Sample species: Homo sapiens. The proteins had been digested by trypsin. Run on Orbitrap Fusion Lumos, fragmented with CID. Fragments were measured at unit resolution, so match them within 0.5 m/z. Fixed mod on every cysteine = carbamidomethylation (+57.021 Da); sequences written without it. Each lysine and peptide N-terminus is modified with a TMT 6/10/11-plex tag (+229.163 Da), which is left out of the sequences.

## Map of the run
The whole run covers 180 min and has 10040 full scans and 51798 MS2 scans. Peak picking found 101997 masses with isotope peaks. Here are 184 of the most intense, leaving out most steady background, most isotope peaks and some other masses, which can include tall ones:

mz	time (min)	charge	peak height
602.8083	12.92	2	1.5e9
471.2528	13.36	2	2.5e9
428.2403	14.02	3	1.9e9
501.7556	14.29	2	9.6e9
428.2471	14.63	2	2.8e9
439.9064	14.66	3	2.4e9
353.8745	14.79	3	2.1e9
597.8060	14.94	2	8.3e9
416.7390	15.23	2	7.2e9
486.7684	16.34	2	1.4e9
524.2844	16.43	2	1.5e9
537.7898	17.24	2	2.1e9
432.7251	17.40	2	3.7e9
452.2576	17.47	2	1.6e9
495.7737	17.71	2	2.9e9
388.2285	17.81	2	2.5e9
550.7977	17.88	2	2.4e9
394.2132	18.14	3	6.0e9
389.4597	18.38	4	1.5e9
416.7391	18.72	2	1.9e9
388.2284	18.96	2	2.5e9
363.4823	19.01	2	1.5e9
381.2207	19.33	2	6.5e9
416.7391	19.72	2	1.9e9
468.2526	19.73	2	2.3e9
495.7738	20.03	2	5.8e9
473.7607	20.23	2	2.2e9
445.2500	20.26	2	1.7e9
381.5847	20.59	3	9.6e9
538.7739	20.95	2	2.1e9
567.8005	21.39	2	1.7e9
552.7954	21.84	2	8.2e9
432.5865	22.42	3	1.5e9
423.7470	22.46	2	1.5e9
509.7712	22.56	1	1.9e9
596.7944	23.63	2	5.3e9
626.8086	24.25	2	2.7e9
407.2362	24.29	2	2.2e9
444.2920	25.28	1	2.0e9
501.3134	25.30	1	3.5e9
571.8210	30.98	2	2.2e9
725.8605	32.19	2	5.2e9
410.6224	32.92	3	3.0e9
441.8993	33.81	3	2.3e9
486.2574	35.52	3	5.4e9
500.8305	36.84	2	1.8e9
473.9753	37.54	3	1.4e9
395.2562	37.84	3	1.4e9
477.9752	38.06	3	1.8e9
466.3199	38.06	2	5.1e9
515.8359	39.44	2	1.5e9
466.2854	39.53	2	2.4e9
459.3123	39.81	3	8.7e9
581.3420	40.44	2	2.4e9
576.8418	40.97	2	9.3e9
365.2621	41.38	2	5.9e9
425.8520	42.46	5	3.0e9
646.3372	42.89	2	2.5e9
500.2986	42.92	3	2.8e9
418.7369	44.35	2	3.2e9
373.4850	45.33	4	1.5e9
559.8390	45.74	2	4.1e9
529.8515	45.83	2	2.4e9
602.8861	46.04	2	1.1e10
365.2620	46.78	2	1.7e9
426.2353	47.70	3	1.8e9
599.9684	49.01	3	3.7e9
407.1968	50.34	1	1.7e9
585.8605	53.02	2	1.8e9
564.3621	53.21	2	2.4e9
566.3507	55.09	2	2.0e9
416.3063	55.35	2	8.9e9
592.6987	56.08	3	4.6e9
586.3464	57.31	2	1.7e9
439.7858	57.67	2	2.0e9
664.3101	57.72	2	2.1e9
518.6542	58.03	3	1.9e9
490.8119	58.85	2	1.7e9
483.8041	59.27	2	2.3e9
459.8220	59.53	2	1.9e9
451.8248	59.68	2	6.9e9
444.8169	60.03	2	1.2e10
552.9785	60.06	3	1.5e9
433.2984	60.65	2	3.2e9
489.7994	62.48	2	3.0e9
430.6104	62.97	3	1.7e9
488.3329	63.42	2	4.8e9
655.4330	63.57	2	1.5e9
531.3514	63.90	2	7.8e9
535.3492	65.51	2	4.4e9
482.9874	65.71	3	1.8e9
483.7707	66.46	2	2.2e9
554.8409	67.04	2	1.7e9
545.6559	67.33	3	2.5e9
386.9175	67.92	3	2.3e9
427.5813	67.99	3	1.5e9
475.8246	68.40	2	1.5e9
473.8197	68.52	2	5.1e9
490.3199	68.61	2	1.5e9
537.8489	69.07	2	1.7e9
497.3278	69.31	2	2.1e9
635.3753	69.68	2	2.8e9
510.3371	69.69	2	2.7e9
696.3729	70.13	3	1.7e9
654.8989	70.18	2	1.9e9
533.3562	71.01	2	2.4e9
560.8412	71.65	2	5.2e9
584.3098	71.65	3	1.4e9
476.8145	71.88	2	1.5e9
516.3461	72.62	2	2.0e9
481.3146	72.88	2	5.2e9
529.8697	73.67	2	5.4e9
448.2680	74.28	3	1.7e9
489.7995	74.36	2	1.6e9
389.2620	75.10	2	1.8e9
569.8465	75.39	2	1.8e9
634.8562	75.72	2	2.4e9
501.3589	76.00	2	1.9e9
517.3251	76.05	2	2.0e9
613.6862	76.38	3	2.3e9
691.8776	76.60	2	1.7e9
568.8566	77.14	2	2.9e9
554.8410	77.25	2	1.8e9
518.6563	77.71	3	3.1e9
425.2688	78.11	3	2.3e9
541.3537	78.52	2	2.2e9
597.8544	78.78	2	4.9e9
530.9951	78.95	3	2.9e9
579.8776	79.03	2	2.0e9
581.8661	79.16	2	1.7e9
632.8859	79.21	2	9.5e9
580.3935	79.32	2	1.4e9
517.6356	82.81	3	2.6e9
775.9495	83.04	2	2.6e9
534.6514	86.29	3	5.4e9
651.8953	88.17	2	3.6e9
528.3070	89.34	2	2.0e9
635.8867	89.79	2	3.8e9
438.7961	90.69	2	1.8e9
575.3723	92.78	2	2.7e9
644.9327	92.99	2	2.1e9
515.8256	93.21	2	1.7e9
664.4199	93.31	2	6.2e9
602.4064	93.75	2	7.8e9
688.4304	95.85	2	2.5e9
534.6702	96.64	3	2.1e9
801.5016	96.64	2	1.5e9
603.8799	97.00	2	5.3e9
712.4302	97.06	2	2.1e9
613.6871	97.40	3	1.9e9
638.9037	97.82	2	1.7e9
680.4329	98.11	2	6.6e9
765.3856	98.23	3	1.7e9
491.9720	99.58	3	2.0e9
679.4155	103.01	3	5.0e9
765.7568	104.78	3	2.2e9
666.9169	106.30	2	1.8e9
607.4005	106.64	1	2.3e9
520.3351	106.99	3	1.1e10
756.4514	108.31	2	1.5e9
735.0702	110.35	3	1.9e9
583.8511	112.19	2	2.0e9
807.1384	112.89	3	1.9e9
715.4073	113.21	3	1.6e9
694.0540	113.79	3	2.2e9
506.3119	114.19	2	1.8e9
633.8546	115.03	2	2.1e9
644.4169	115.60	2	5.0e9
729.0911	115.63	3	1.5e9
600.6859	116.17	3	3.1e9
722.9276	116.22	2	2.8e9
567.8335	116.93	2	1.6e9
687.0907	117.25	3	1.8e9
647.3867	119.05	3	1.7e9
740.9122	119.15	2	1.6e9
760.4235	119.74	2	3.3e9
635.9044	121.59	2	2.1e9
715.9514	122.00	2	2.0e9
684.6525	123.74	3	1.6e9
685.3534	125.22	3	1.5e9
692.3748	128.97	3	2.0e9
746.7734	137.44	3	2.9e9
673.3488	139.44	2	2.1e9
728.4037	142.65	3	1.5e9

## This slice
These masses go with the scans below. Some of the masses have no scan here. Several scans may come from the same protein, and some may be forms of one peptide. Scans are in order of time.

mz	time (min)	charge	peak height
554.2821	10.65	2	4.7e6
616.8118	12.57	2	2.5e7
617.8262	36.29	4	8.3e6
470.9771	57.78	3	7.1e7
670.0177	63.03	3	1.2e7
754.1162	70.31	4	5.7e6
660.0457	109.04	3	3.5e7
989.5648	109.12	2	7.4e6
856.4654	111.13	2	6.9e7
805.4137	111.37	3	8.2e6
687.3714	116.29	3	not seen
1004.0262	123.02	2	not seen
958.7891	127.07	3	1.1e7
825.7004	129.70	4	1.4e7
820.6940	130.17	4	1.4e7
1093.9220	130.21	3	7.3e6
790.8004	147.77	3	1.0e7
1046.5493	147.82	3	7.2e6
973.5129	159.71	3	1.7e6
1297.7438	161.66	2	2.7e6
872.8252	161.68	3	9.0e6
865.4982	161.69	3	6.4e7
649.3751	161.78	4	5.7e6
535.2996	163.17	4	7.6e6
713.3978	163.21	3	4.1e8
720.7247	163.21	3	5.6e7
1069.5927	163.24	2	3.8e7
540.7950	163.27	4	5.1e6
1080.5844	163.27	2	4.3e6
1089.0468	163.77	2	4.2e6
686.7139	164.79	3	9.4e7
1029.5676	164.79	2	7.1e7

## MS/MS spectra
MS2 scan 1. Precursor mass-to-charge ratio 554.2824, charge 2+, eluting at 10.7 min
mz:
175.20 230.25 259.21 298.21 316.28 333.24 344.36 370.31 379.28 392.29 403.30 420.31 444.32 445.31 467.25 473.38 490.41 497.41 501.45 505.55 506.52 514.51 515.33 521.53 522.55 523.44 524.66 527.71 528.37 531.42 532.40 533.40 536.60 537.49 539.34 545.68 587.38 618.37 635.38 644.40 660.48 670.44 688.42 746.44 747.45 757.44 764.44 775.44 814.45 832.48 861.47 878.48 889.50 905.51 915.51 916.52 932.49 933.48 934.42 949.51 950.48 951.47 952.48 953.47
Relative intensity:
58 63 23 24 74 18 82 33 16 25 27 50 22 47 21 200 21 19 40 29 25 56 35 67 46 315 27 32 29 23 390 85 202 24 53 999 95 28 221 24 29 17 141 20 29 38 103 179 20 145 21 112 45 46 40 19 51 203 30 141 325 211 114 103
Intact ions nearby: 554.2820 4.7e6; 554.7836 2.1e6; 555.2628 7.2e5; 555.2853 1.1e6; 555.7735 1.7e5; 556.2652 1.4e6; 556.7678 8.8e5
Best hit: NENTSGTR
Assignment confidence: 99%
Also possible: nothing close
Assigned peaks: prec-H2O 2+ (545.68), y6 (635.38), b7 (933.48), b2 (473.38), b5 (775.44), b6 (832.48), b4 (688.42), y7 (764.44), b3 (587.38), b1 (344.36), y1 (175.20), y4 (420.31), a2 (445.31), a7 (905.51), b7-H2O (915.51), b5-H2O (757.44), b7 13C (934.42), y6-NH3 (618.37), y4-NH3 (403.30), y2-NH3 (259.21), b6-H2O (814.45), y7-H2O (746.44), y3 (333.24), b4-H2O (670.44)

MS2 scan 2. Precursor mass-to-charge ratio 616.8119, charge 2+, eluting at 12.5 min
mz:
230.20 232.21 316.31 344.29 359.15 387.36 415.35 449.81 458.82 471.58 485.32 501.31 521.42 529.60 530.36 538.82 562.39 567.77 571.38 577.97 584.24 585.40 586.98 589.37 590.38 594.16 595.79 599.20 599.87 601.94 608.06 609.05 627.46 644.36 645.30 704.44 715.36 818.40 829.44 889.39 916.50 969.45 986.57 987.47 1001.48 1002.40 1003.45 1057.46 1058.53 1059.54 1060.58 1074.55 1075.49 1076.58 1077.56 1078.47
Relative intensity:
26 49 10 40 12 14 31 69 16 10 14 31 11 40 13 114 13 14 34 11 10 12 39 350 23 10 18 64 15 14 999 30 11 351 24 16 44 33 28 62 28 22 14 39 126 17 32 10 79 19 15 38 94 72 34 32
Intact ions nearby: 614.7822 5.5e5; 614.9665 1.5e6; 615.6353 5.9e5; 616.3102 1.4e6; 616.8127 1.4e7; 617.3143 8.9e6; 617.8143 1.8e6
Best hit: NANDANSAAR
Assignment confidence: 99%
Also possible: nothing close
Assigned peaks: prec-H2O 2+ (608.06), b4 (644.36), y6 (589.37), b9 (1058.53), y9 (889.39), b5 (715.36), b1 (344.29), b8 (987.47), y6-H2O (571.38), y8 (818.40), b2 (415.35), b6 (829.44), b7 (916.50), b4 13C (645.30), y6 13C (590.38), b8-H2O (969.45), b9 13C (1059.54)

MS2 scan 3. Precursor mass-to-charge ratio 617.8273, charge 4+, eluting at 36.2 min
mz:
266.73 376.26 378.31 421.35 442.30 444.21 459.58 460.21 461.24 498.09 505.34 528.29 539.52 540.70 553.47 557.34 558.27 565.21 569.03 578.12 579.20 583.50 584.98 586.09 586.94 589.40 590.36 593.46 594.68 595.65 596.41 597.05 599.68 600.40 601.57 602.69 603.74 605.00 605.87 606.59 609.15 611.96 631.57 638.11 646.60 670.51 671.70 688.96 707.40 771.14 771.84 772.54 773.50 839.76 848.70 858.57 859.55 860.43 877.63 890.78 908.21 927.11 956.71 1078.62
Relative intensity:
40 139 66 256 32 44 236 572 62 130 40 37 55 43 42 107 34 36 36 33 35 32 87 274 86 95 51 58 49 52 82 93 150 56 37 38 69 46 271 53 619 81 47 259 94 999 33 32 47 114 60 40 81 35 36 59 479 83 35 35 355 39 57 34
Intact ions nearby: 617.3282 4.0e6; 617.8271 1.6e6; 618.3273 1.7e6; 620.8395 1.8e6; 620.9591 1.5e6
Best hit: DDPPPPEDDENKEKR
Assignment confidence: 98%
Also possible: nothing close
Assigned peaks: y13 3+ (670.51), b2 (460.21), y10 2+ (859.55), y11 2+ (908.21), y11 3+ (605.87), y12 3+ (638.11), b5 2+ (376.26), y8 3+ (498.09), b3 (557.34), b2 13C (461.24), y12 2+ (956.71), b3 13C (558.27), y7 2+ (688.96), b2-H2O (442.30)

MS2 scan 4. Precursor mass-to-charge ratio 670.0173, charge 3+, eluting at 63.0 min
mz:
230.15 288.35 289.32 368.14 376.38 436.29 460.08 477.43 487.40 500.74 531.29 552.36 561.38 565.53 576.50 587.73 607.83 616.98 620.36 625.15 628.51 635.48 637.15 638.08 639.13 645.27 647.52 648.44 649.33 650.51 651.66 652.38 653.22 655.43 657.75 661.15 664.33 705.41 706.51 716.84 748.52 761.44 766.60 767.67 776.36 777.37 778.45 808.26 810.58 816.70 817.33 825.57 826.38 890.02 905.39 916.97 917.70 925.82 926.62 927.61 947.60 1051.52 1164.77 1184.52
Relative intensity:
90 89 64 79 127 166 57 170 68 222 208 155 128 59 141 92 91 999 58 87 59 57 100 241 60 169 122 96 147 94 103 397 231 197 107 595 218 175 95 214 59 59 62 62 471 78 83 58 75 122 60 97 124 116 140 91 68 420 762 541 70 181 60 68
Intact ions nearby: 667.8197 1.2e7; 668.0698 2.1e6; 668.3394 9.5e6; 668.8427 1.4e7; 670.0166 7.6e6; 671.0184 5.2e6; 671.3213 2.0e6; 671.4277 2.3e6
Best hit: EQCEERIEEVTK
Assignment confidence: 99%
Also possible: nothing close
Assigned peaks: y8 2+ (616.98), b4 (776.36), b8 2+ (652.38), prec-H2O 3+ (664.33), b9 2+ (716.84), b6 2+ (531.29), y4 (705.41), y2 (477.43), y7 2+ (552.36), y3 (576.50), b5 (905.39), y1 (376.38), b3 (647.52), y11 2+ (825.57), y4 13C (706.51), b7 2+ (587.73), b4 13C (777.37), y6 (947.60), b2 (487.40), b10 2+ (766.60), y10 2+ (761.44)

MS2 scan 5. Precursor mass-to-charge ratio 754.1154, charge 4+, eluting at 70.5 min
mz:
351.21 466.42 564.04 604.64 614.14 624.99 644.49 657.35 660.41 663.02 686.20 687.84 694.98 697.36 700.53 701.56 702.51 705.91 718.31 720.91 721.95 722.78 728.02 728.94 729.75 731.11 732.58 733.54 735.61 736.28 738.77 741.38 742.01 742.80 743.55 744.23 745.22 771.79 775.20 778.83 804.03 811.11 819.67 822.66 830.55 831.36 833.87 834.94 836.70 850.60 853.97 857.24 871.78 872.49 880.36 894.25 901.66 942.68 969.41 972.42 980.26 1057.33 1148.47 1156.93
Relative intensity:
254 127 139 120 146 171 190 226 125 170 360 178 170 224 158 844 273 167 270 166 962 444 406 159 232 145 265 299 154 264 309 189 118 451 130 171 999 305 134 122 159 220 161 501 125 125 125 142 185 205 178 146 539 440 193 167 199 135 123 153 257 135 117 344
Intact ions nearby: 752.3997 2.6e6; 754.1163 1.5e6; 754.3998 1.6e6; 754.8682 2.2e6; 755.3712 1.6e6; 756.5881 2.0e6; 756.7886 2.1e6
Best hit: ELQDGAESNGGGGGGGAGSGGGPGAEPDLK
Assignment confidence: 90%
Also possible: nothing close
Assigned peaks: y4 (701.56), b17 2+ (822.66), b26 2+ (1156.93), y4 13C (702.51), b22 2+ (980.26), b4-H2O (697.36), y6 (901.66), b7 (972.42), y5 (830.55)

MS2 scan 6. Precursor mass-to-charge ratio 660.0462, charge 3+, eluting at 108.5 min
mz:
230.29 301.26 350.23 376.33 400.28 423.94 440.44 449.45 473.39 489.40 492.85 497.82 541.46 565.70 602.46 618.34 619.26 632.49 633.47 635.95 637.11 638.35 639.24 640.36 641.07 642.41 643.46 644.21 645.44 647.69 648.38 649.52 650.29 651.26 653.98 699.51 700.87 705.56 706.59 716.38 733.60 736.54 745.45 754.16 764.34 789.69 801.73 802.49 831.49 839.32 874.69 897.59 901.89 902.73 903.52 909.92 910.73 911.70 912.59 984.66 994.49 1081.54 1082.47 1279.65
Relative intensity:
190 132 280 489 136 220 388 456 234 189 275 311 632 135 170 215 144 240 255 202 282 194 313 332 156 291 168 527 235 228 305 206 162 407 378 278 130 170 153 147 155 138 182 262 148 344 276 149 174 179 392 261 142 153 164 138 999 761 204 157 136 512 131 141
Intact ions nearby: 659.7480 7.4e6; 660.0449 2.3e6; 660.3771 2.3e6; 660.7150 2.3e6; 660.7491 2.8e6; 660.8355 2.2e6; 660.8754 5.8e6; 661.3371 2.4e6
Best hit: LGSESQYSPTPLLK
Assignment confidence: 99%
Also possible: nothing close
Assigned peaks: b8 2+ (541.46), b8 (1081.54), y1 (376.33), y6 2+ (449.45), prec-H2O 3+ (653.98), y12 2+ (789.69), b10 2+ (640.36), b7 2+ (497.82), y4 2+ (350.23), y4 (699.51), y7 2+ (492.85), y6 (897.59), y2 (489.40), b12 2+ (745.45), b6 (831.49), y3 (602.46), y7 (984.66), b10 (1279.65), b12-H2O 2+ (736.54), b7 (994.49), b2 (400.28), b8 13C (1082.47)

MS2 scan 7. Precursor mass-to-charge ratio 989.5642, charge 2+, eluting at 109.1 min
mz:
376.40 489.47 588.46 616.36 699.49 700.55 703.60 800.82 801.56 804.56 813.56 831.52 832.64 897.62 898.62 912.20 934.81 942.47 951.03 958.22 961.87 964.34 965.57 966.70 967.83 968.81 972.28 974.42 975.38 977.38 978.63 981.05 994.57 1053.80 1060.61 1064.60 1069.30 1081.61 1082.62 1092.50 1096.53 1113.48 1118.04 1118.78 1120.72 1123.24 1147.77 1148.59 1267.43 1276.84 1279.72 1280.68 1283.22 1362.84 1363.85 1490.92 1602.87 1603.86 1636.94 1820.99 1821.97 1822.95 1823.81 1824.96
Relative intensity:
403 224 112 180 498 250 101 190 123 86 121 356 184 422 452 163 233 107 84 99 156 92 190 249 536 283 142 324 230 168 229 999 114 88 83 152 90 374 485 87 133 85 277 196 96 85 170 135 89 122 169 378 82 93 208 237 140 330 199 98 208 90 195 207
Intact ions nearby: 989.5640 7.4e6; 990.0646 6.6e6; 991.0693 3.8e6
The same neutral mass as scan 6, in a different charge state. Shared peaks include scan 6's b6, b7, b8, b10, y1, y2, y4 and y6.
Best hit: LGSESQYSPTPLLK
Assignment confidence: 99%
Also possible: nothing close
Assigned peaks: prec-H2O 2+ (981.05), y4 (699.49), y6 (897.62), y1 (376.40), b8 (1081.61), b6 (831.52), y4 13C (700.55), y7-H2O (966.70), y2 (489.47), b6 13C (832.64), b4 (616.36), y8 (1147.77), b10 (1279.72), b8-NH3 (1064.60), b13 (1602.87), y8 13C (1148.59), b6-H2O (813.56), b7 (994.57), a4 (588.46), y10 (1362.84)

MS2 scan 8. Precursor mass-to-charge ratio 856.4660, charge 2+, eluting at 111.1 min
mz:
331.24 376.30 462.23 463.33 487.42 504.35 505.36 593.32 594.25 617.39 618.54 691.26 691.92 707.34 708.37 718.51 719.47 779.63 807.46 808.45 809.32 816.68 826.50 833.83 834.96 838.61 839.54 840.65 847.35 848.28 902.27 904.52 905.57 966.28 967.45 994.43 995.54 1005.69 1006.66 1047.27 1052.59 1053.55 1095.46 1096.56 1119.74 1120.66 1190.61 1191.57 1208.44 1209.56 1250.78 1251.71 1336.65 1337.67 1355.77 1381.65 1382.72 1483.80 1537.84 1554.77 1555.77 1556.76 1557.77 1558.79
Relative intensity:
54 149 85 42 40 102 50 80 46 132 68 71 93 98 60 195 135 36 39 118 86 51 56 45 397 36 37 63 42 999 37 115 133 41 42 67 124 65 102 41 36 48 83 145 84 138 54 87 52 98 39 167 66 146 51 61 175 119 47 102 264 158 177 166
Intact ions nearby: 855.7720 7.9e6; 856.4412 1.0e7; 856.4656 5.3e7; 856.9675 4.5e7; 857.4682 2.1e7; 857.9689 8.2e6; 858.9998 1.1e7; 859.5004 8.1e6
Best hit: TMMNTWTLQK
Assignment confidence: 99%
Also possible: nothing close
Assigned peaks: prec-NH3 2+ (848.28), y4 (718.51), y1 (376.30), y3 (617.39), b5 (808.45), y5 (904.52), y2 (504.35), b4 (707.34), b8-NH3 (1191.57), b2 (462.23), y7 (1119.74), b7 (1095.46), b3 (593.32), y3 13C (618.54), b6 (994.43), b9 (1336.65), y6 (1005.69), y9 (1381.65), b8-H2O (1190.61), b1 (331.24), y2-NH3 (487.42), y8 (1250.78)

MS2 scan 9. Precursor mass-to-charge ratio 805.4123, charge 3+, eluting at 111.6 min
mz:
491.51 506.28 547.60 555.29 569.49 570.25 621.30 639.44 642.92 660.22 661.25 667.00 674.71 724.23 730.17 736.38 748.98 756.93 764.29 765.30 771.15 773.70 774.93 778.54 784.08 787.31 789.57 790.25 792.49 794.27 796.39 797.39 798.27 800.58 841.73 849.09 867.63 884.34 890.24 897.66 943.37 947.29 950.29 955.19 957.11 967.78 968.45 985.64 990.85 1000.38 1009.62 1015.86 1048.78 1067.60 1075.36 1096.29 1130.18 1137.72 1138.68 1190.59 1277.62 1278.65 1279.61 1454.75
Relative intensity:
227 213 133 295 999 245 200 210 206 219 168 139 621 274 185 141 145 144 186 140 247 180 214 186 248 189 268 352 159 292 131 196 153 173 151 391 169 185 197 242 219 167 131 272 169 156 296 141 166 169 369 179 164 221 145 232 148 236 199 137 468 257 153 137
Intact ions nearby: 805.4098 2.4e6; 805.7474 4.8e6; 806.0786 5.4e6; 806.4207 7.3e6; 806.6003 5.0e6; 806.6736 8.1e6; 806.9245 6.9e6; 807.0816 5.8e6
Best hit: KAMGYQPLVTMDDAMER
Assignment confidence: 99%
Also possible: nothing close
Assigned peaks: b6 2+ (569.49), b8 2+ (674.71), y11 (1277.62), b5 (1009.62), y8 (968.45), b9 2+ (724.23), b13 2+ (955.19), b3 (789.57), y11 13C (1278.65), b12 2+ (897.66), b6 (1137.72), y9 (1067.60), y4 (506.28), y11 2+ (639.44), y5 (621.30), b6 13C (1138.68), b14 2+ (990.85), y6 (736.38)

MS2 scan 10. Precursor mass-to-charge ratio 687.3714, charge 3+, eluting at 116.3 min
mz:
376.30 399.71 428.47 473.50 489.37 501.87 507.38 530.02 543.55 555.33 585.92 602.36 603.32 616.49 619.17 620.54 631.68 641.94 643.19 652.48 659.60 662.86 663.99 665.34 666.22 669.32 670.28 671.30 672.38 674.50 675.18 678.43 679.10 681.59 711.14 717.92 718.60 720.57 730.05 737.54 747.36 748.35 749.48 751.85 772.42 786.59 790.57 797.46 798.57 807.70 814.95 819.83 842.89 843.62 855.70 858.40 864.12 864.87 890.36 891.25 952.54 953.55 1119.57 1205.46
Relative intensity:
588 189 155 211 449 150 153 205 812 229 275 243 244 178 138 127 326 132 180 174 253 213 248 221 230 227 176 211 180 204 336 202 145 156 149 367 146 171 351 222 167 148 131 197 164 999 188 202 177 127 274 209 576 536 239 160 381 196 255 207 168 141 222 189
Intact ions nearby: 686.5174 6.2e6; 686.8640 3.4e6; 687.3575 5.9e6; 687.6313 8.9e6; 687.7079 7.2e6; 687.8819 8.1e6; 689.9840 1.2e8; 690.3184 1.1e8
Best hit: CDPCQPAFGPVLLK
Assignment confidence: 99%
Also possible: nothing close
Assigned peaks: b12 2+ (786.59), y1 (376.30), b13 2+ (842.89), y2 (489.37), y11 2+ or b11 2+ (730.05), b9 2+ (631.68), y9 2+ (585.92), b5 (890.36), b8 2+ (603.32), y3 or b3 (602.36), y6 (855.70), b7 2+ (530.02), b8 (1205.46), y5 (798.57), prec-H2O 3+ (681.59), y6 2+ (428.47), y7 2+ (501.87)

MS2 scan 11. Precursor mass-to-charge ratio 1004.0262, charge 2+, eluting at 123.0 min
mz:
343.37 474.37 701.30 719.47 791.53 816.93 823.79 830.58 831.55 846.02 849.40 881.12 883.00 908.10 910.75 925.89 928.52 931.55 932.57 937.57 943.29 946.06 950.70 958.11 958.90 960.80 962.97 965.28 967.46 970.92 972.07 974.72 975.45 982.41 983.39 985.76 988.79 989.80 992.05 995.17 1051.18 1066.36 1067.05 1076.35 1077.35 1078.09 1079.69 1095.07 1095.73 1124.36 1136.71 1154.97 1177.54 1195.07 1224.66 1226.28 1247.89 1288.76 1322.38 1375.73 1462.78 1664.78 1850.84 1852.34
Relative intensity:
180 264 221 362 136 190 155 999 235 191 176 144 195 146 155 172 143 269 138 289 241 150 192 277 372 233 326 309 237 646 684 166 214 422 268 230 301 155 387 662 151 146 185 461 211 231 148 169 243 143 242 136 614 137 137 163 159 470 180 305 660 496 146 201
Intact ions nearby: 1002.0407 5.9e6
Best hit: IMASSPDMDLATVSALR
Assignment confidence: 99%
Also possible: nothing close
Assigned peaks: y8 (830.58), prec-H2O 2+ (995.17), y14 (1462.78), b9 (1177.54), y16 (1664.78), y12 (1288.76), b5 (719.47), y13 (1375.73), b7 (931.55), b2 (474.37), y8 13C (831.55), b1 (343.37), y9-NH3 (928.52), b7 13C (932.57)

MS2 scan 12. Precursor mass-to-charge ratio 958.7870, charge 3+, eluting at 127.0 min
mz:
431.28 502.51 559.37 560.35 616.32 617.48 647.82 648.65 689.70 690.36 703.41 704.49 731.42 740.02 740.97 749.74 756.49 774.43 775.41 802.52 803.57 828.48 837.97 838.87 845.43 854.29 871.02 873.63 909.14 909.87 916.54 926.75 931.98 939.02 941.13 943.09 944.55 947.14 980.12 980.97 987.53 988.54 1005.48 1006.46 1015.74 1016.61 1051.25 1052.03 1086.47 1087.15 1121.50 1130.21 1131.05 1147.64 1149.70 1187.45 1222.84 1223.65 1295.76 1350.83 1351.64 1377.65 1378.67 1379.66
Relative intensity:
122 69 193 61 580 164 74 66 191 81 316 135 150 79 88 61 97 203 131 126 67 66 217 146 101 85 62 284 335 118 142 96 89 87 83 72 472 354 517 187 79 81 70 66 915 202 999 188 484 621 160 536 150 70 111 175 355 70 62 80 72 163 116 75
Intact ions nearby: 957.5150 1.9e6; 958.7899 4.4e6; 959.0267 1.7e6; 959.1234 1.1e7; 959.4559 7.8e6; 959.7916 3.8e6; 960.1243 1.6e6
Best hit: GPADMASQCWGAAAAAAAAAAASGGAQQR
Assignment confidence: 90%
Also possible: nothing close
Assigned peaks: b21 2+ (1051.25), b20 2+ (1015.74), y6 (616.32), b23 2+ (1130.21), b19 2+ (980.12), b22 2+ (1086.47), y21 2+ or b18 2+ (944.55), b26 2+ (1222.84), b17 2+ (909.14), y7 (703.41), b16 2+ (873.63), b15 2+ (837.97), y8 (774.43), y5 (559.37), b25 2+ (1187.45), y6 13C (617.48), y10 (916.54), y7 13C (704.49), y8 13C (775.41), b14 2+ (802.52), y3 (431.28), b24-H2O 2+ (1149.70), y9 (845.43), y8-H2O (756.49), b28 2+ (1350.83), b9 (1147.64), y4 (502.51), y9-NH3 (828.48), y5 13C (560.35)

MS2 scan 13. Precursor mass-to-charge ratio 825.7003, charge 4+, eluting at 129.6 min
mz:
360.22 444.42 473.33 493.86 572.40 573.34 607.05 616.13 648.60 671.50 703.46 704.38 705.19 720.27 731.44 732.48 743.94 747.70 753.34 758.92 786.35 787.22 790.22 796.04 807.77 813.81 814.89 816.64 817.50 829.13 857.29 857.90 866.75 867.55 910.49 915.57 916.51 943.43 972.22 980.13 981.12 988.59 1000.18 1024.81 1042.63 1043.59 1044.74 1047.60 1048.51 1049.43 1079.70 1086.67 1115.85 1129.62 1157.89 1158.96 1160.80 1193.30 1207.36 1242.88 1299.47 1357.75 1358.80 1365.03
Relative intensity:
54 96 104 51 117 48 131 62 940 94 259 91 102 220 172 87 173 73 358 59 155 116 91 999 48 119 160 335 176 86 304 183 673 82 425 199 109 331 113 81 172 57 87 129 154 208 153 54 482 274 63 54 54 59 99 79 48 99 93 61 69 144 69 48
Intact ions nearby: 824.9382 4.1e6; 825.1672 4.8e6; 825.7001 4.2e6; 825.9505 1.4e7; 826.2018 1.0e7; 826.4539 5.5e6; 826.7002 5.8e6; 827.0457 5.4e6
Best hit: CLLDRVPEEEKDTNVQVLMVLGAGR
Assignment confidence: 99%
Also possible: nothing close
Assigned peaks: b16 3+ (796.04), b12 3+ (648.60), b18 3+ (866.75), b19 3+ (910.49), b15 3+ (753.34), y8 (816.64), b20 3+ (943.43), y21 3+ (857.29), y7 (703.46), b14 3+ (720.27), y10 (1043.59), y9 (915.57), y8 13C (817.50), b4 (731.44), b21 3+ (981.12), b24 3+ (1042.63), y13 (1357.75), b8 2+ (607.05), y6 (572.40), b12 2+ (972.22), y9 13C (916.51), y5 (473.33), y19 2+ (1157.89), b16 2+ (1193.30), b5 2+ (444.42), b9 2+ (671.50), y20 2+ (1207.36), y7 13C (704.38), b4 13C (732.48), b22 3+ (1000.18), b17 3+ (829.13), y16 2+ (980.13), y13 13C (1358.80), b18 2+ (1299.47), b14 2+ (1079.70), b17 2+ (1242.88), y4 (360.22), b6 2+ (493.86), b19 2+ (1365.03), y6 13C (573.34)

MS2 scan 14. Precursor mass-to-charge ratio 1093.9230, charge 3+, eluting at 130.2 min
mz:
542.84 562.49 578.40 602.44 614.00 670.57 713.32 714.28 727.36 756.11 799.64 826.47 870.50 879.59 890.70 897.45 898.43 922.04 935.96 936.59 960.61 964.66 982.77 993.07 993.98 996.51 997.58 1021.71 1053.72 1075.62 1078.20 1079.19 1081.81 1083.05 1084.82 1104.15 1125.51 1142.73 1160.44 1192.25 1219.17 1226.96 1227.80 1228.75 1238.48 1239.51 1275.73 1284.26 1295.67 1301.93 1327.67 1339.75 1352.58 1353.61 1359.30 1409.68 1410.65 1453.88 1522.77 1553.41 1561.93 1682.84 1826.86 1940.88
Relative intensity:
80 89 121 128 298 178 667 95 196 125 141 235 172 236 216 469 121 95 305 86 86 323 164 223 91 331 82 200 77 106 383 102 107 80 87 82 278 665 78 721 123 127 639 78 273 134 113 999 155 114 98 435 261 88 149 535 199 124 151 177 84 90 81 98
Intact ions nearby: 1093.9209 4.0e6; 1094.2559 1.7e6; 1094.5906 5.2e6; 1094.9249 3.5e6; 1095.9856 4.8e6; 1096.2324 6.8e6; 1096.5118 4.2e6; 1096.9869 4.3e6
Best hit: STKPIVAAINGSCLGGGLEVAISCQYR
Assignment confidence: 99%
Also possible: nothing close
Assigned peaks: b22 2+ (1284.26), b20 2+ (1192.25), y5 (713.32), b19 2+ (1142.73), b21 2+ (1227.80), y13 (1409.68), y7 (897.45), b9 (1339.75), b18 2+ (1078.20), y8 (996.51), b15 2+ (964.66), b14 2+ (935.96), b8 2+ (614.00), y9 (1125.51), y10 (1238.48), y12 (1352.58), b13 2+ (879.59), y6 (826.47), b16 2+ (993.07), b17 2+ (1021.71), y13 13C (1410.65), b9 2+ (670.57), b26 2+ (1553.41), b13-H2O 2+ (870.50), y11 (1295.67), y14 (1522.77), b12 2+ (799.64), y10 13C (1239.51), b11 2+ (756.11), b10 (1453.88), b21-NH3 2+ or b21-H2O 2+ (1219.17), y7 13C (898.43), b7 2+ (578.40), b22-NH3 2+ or b22-H2O 2+ (1275.73), y18 (1940.88), b23 2+ (1327.67), y5 13C (714.28), y15 (1682.84), y12 13C (1353.61), b6 (1084.82), y8 13C (997.58), y17 (1826.86), b6 2+ (542.84)

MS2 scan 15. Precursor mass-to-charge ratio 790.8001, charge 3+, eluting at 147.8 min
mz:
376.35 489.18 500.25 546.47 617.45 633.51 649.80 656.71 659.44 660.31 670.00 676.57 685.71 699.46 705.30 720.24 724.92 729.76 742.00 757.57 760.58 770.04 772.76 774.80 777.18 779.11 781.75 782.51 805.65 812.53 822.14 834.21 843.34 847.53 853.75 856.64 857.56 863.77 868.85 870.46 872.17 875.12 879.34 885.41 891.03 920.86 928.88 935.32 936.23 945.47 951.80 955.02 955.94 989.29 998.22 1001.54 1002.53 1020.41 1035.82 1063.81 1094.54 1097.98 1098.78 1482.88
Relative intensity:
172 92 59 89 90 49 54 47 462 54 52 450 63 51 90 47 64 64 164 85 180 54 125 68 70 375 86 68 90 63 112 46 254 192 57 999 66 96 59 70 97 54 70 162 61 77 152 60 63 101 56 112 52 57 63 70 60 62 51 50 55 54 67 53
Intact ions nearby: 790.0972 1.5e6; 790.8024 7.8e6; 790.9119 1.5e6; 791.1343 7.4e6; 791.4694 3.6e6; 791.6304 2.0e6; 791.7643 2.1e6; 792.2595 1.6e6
Best hit: DLN[+0.9840]GILLLDTALQTPVSK
Assignment confidence: 80%
Also possible: another sequence or form 20%
Assigned peaks: b6 or b14 2+ (856.64), y4 (659.44), b11-H2O 2+ (676.57), b14-H2O 2+ (847.53), y5 (760.58), y1 (376.35), b12 2+ (742.00), b16 2+ (955.02), b16-H2O 2+ (945.47), y7 (1001.54), b11 2+ (685.71), b17 2+ (998.22), b17-H2O 2+ (989.29), y4 13C (660.31), b12 (1482.88)

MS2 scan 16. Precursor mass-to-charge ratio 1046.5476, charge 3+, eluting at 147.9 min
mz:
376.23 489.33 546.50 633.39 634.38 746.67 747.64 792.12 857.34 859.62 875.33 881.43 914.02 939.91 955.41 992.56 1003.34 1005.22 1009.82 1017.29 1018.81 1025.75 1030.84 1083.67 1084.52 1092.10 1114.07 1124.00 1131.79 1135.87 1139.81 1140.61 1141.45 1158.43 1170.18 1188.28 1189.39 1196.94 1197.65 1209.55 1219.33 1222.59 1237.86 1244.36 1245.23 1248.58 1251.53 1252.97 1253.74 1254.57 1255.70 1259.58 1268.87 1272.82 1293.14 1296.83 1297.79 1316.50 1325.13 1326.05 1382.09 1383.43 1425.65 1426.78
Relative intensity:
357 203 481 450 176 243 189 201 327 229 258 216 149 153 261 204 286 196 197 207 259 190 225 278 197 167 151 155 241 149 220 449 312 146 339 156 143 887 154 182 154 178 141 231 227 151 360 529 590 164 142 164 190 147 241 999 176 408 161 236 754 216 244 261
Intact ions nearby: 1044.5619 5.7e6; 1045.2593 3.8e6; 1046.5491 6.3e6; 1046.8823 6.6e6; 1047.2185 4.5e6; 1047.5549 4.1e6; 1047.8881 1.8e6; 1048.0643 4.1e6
Best hit: GTQLMN[+0.9840]GTSMSSPNACGGIALILSGLK
Assignment confidence: 80%
Also possible: GTQ[+0.9840]LMNGTSMSSPNACGGIALILSGLK 5%; another sequence or form 15%
Assigned peaks (first sequence): b24 2+ (1296.83), b22 2+ (1196.94), b26 2+ (1382.09), b23 2+ (1252.97), y3 (546.50), y4 (633.39), b10 (1251.53), y1 (376.23), y15 2+ or b6-H2O (857.34), b20 2+ (1083.67), b6 (875.33), b12 (1425.65), y6 (859.62), y2 (489.33), y18 2+ (1009.82), y4 13C (634.38), b25 2+ (1325.13)

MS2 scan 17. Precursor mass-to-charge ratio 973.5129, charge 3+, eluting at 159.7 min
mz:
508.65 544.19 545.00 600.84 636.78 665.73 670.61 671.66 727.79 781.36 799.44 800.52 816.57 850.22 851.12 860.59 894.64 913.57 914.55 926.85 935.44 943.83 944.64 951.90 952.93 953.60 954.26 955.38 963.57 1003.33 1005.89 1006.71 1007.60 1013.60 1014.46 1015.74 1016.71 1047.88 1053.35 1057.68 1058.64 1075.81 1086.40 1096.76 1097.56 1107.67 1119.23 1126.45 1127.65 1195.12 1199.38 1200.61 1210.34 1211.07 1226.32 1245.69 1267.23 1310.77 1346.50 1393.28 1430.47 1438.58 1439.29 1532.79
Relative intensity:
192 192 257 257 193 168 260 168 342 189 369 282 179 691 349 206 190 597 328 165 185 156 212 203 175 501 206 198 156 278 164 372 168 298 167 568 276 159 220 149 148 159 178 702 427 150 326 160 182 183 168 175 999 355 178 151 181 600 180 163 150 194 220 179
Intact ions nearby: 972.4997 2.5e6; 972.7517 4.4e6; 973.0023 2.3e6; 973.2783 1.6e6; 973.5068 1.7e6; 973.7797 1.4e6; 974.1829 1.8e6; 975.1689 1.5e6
Best hit: ALCLLLGPDFFTDVITIETADHAR isolated at M+1
Assignment confidence: 30%
Also possible: another sequence or form 70%
Assigned peaks: b6 (913.57), y7 (799.44), b20 2+ (1211.07), b6 13C (914.55), y9 (1013.60), y18 2+ (1003.33), y9 13C (1014.46)

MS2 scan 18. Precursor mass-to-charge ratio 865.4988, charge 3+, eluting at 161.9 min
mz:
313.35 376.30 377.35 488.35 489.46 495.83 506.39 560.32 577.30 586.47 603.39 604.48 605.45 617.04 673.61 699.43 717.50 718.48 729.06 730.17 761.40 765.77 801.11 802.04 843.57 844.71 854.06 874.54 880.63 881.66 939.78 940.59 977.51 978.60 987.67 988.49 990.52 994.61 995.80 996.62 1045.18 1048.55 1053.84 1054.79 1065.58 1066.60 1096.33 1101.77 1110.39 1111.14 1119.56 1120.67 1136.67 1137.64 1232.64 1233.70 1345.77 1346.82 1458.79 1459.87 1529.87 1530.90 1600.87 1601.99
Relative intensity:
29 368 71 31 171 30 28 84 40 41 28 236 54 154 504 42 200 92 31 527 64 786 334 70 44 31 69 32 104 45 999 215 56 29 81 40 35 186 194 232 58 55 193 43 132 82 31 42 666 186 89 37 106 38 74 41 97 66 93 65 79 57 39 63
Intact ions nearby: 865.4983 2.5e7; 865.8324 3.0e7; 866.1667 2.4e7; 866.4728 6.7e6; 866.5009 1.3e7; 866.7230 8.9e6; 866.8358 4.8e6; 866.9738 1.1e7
Best hit: VDQGTLFELILAANYLDIK
Assignment confidence: 99%
Also possible: nothing close
Assigned peaks: b15 2+ (939.78), b12 2+ (765.77), b18 2+ (1110.39), b11 2+ (730.17), b10 2+ (673.61), y1 (376.30), b13 2+ (801.11), y3 (604.48), y4 (717.50), b17 2+ (1053.84), y6 (994.61), y2 (489.46), b9 2+ (617.04), y7 (1065.58), y8 (1136.67), y5 (880.63), b10 (1345.77), b11 (1458.79), y4 13C (718.48), b8 (1119.56), y7 13C (1066.60), b12 (1529.87), b9 (1232.64), y1 13C (377.35), b10 13C (1346.82), b11 13C (1459.87), b12 13C (1530.90), y6-NH3 (977.51), y7-NH3 (1048.55), y3 13C (605.45), y5 13C (881.66), b6 (843.57), y4-H2O (699.43), b9 13C (1233.70), y3-H2O (586.47), b13 (1600.87), y8 13C (1137.64), b8 13C (1120.67), b7 (990.52), b6 13C (844.71), y6-NH3 13C (978.60)

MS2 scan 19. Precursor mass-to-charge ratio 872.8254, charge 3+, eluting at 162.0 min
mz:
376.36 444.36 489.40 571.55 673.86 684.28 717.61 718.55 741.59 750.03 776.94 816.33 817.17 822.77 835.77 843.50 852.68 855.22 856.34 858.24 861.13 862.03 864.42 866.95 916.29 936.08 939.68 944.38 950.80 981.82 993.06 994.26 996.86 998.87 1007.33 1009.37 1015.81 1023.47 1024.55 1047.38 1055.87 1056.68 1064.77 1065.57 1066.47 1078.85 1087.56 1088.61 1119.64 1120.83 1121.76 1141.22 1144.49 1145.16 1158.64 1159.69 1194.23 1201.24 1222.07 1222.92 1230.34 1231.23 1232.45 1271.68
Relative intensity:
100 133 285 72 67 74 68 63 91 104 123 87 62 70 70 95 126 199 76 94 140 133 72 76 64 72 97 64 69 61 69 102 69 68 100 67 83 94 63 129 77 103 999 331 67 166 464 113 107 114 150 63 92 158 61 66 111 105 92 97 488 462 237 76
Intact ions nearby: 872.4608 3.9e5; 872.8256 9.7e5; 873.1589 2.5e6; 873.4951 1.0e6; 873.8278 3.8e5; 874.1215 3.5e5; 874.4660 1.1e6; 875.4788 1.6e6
Best hit: no peptide assigned

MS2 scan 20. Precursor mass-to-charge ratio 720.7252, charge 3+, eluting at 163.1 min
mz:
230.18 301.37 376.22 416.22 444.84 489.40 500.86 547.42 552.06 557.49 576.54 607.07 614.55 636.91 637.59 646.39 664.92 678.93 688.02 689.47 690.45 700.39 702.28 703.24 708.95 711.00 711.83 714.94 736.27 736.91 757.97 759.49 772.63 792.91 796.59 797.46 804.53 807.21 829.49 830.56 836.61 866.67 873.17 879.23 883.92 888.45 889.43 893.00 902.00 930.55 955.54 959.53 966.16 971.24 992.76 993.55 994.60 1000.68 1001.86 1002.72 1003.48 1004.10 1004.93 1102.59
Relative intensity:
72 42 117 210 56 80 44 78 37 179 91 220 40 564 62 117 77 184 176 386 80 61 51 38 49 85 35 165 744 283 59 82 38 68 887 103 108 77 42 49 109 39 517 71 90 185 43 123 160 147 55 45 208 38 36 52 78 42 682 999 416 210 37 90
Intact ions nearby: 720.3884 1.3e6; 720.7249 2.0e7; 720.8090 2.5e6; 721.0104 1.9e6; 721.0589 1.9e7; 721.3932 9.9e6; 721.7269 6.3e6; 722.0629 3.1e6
Best hit: ADMVIEAVFEDLSLK, carrying a sodium ion in place of a proton (+21.982 Da) at an undetermined site
Assignment confidence: 90%
Also possible: nothing close
Assigned peaks: b11 2+ (736.27), y9 2+ (636.91), y13 2+ (873.17), y4 (689.47), b2 (416.22), b6 (888.45), b10 2+ (678.93), prec-H2O 3+ (714.94), y14 2+ (930.55), b14 2+ (893.00), y1 (376.22), b4 (646.39), b13 2+ (836.61), y5 (804.53), y7 (1102.59), b14-H2O 2+ (883.92), b5 (759.49), y4 13C (690.45), y2 (489.40), b3 (547.42), b12 2+ (792.91), y11 2+ (757.97), y6 (955.54), b7 (959.53), b6 13C (889.43)

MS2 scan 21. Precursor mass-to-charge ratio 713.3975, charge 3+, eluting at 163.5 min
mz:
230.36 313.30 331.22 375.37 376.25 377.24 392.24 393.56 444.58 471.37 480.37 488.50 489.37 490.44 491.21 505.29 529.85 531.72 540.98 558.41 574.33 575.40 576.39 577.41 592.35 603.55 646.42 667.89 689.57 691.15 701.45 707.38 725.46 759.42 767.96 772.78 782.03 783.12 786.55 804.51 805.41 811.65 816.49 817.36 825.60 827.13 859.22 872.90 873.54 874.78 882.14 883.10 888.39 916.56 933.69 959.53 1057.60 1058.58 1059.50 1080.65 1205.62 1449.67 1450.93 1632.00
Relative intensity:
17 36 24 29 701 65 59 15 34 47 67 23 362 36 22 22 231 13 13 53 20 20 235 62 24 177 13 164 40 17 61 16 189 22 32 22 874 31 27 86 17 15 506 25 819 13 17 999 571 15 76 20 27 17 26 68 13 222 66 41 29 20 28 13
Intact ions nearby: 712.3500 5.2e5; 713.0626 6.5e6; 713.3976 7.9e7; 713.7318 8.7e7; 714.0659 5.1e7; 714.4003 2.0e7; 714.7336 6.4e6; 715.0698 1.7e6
Relative to scan 20, the neutral mass is about 21.98 Da lighter. The peaks in common include that scan's b4, b5, b6, b7, y1, y2, y4 and y5. Moved by the same mass, divided by the ion's charge: that scan's b10 2+ to 667.89, b11 2+ to 725.46, b12 2+ to 782.03, b13 2+ to 825.60, b14 2+ to 882.14.
Best hit: ADMVIEAVFEDLSLK
Assignment confidence: 99%
Also possible: nothing close
Assigned peaks: b14-H2O 2+ (872.90), b12 2+ (782.03), b13 2+ (825.60), y1 (376.25), b13-H2O 2+ (816.49), y2 (489.37), y3 (576.39), b8 2+ (529.85), b8 (1058.58), b11 2+ (725.46), b9 2+ (603.55), b10 2+ (667.89), y5 (804.51), b14 2+ (882.14), b7 (959.53), b7 2+ (480.37), b8 13C (1059.50), y1 13C (377.24), y3 13C (577.41), y3-H2O (558.41), y7 (1080.65), y4 (689.57), y2 13C (490.44), b9 (1205.62), b6 (888.39), y5-H2O (786.55), y6 (933.69), b5 (759.42), b11 (1449.67), y5 13C (805.41), b4 (646.42)

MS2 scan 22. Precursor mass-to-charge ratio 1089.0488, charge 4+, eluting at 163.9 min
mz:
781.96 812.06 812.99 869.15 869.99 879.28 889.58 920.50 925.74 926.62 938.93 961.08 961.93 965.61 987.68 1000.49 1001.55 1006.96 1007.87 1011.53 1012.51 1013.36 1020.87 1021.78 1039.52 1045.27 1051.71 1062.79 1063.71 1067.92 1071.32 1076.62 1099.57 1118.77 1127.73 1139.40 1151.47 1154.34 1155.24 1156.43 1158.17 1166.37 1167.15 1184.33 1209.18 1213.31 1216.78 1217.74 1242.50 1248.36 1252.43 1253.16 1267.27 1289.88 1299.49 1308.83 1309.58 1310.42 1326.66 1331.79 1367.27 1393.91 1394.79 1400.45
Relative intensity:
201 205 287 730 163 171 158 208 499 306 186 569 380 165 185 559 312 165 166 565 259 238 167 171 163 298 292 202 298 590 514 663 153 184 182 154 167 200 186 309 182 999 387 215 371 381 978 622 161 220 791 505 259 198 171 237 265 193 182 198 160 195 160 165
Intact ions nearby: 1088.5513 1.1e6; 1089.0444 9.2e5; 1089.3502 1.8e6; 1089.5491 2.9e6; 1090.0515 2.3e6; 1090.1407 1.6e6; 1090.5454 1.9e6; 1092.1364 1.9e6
Best hit: FVNEAVM[+15.9949]CLQEGILATPAEGDIGAVFGLGFPPCLGGPFR isolated at M+1
Assignment confidence: 60%
Also possible: another sequence or form 40%
Assigned peaks: y23 2+ (1166.37), y24 2+ (1216.78), y25 2+ (1252.43), y9 (1000.49), y9 13C (1001.55), b9 (1309.58), y26 2+ (1308.83), y28 2+ (1393.91), b9 13C (1310.42), b6 (889.58)

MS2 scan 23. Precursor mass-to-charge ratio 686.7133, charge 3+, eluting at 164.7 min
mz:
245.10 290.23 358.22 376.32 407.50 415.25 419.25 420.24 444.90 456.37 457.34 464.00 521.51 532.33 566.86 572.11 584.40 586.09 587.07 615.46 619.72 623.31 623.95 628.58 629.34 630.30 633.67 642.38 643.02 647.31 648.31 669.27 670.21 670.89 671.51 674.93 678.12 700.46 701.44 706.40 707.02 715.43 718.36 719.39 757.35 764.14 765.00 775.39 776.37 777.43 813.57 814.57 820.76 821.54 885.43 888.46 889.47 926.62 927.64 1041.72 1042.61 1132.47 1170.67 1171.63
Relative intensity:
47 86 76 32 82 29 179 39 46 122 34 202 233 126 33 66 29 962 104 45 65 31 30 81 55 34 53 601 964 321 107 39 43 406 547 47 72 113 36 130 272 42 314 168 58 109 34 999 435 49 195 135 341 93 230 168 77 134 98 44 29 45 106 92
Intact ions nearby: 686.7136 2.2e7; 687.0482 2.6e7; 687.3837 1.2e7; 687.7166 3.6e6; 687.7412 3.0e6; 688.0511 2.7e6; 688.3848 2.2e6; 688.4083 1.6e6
Best hit: IIPFILDEIGADIEDR
Assignment confidence: 99%
Also possible: nothing close
Assigned peaks: y7 (775.39), b8 2+ (586.09), b9 2+ (642.38), y7 13C (776.37), b10 2+ (670.89), b13 2+ (820.76), y5 (647.31), y6 (718.36), b7 2+ (521.51), b14 2+ (885.43), b6 2+ (464.00), b5 (813.57), y3 (419.25), y6 13C (719.39), y8 (888.46), b6 (926.62), b11 2+ (706.40), y4 (532.33), b2 (456.37), b4 (700.46), b12 2+ (764.14), y5 13C (648.31), b8 (1170.67), b6 13C (927.64), b8 13C (1171.63), y2 (290.23), b5 2+ (407.50), y8 13C (889.47), y7-H2O (757.35), y8 2+ (444.90), y10 (1132.47), b7 (1041.72), y3 13C (420.24), b4 13C (701.44), b2 13C (457.34), y10 2+ (566.86), y11 2+ (623.31), b7 13C (1042.61)

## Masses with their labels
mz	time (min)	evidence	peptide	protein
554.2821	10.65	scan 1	NENTSGTR	BIRC6
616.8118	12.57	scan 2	NANDANSAAR	BIRC6
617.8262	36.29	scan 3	DDPPPPEDDENKEKR	SKP1
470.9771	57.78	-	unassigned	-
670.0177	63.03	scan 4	EQCEERIEEVTK	GOLM1
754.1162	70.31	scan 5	ELQDGAESNGGGGGGGAGSGGGPGAEPDLK	ARID1A
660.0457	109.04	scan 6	LGSESQYSPTPLLK	UTP20
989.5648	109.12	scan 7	LGSESQYSPTPLLK	UTP20
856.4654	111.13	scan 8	TMMNTWTLQK	ERAP1
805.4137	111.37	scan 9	KAMGYQPLVTMDDAMER	NSDHL
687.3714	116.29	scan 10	CDPCQPAFGPVLLK	BIRC6
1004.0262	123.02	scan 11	IMASSPDMDLATVSALR	PYCR1
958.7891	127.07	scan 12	GPADMASQCWGAAAAAAAAAAASGGAQQR	ARID1A
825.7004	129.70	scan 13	CLLDRVPEEEKDTNVQVLMVLGAGR	PRMT5
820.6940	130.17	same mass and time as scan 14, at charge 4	STKPIVAAINGSCLGGGLEVAISCQYR	HADHA
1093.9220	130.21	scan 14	STKPIVAAINGSCLGGGLEVAISCQYR	HADHA
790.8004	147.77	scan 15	DLN[+0.9840]GILLLDTALQTPVSK (uncertain)	BIRC6, if the peptide is right
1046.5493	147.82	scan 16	GTQLMN[+0.9840]GTSMSSPNACGGIALILSGLK (site uncertain)	TPP2
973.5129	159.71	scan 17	ALCLLLGPDFFTDVITIETADHAR isolated at M+1 (only a guess)	MVP, if the peptide is right
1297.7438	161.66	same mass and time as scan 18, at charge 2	VDQGTLFELILAANYLDIK	SKP1
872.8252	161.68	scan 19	unassigned	-
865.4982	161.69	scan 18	VDQGTLFELILAANYLDIK	SKP1
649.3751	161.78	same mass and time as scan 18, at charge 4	VDQGTLFELILAANYLDIK	SKP1
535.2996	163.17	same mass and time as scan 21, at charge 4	ADMVIEAVFEDLSLK	HADHA
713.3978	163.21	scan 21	ADMVIEAVFEDLSLK	HADHA
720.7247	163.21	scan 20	ADMVIEAVFEDLSLK with a sodium ion in place of a proton (+21.982 Da); the site is not settled	HADHA
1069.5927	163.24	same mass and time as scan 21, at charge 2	ADMVIEAVFEDLSLK	HADHA
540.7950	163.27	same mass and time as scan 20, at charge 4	ADMVIEAVFEDLSLK, carrying a sodium ion in place of a proton (+21.982 Da) at an undetermined site	HADHA
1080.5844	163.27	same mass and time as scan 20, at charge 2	ADMVIEAVFEDLSLK plus a sodium ion in place of a proton (+21.982 Da), site not determined	HADHA
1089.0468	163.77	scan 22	FVNEAVM[+15.9949]CLQEGILATPAEGDIGAVFGLGFPPCLGGPFR isolated at M+1 (uncertain)	HADHA, if the peptide is right
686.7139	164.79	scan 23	IIPFILDEIGADIEDR	PYCR1
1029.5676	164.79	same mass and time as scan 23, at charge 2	IIPFILDEIGADIEDR	PYCR1

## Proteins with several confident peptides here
- Scans 1, 2 and 10: 3 peptides of Dual E2 ubiquitin-conjugating enzyme/E3 ubiquitin-protein ligase BIRC6 (BIRC6, Q9NR09). These scans cover residues 1278-1285, 1417-1430 and 4565-4574 of its 4857 residues. Scan 15 may belong here too.
- Scans 3 and 18: 2 peptides of S-phase kinase-associated protein 1 (SKP1, P63208). These scans cover residues 67-81 and 95-113 of its 163 residues.
- Scans 5 and 12: 2 peptides of AT-rich interactive domain-containing protein 1A (ARID1A, O14497). These scans cover residues 72-101 and 328-356 of its 2285 residues.
- Scans 11 and 23: 2 peptides of Pyrroline-5-carboxylate reductase 1, mitochondrial (PYCR1, P32322). These scans cover residues 30-46 and 74-89 of its 319 residues.
- Scans 14, 20 and 21: 2 peptides of Trifunctional enzyme subunit alpha, mitochondrial (HADHA, P40939). These scans cover residues 133-159 and 441-455 of its 763 residues. Scan 22 may belong here too.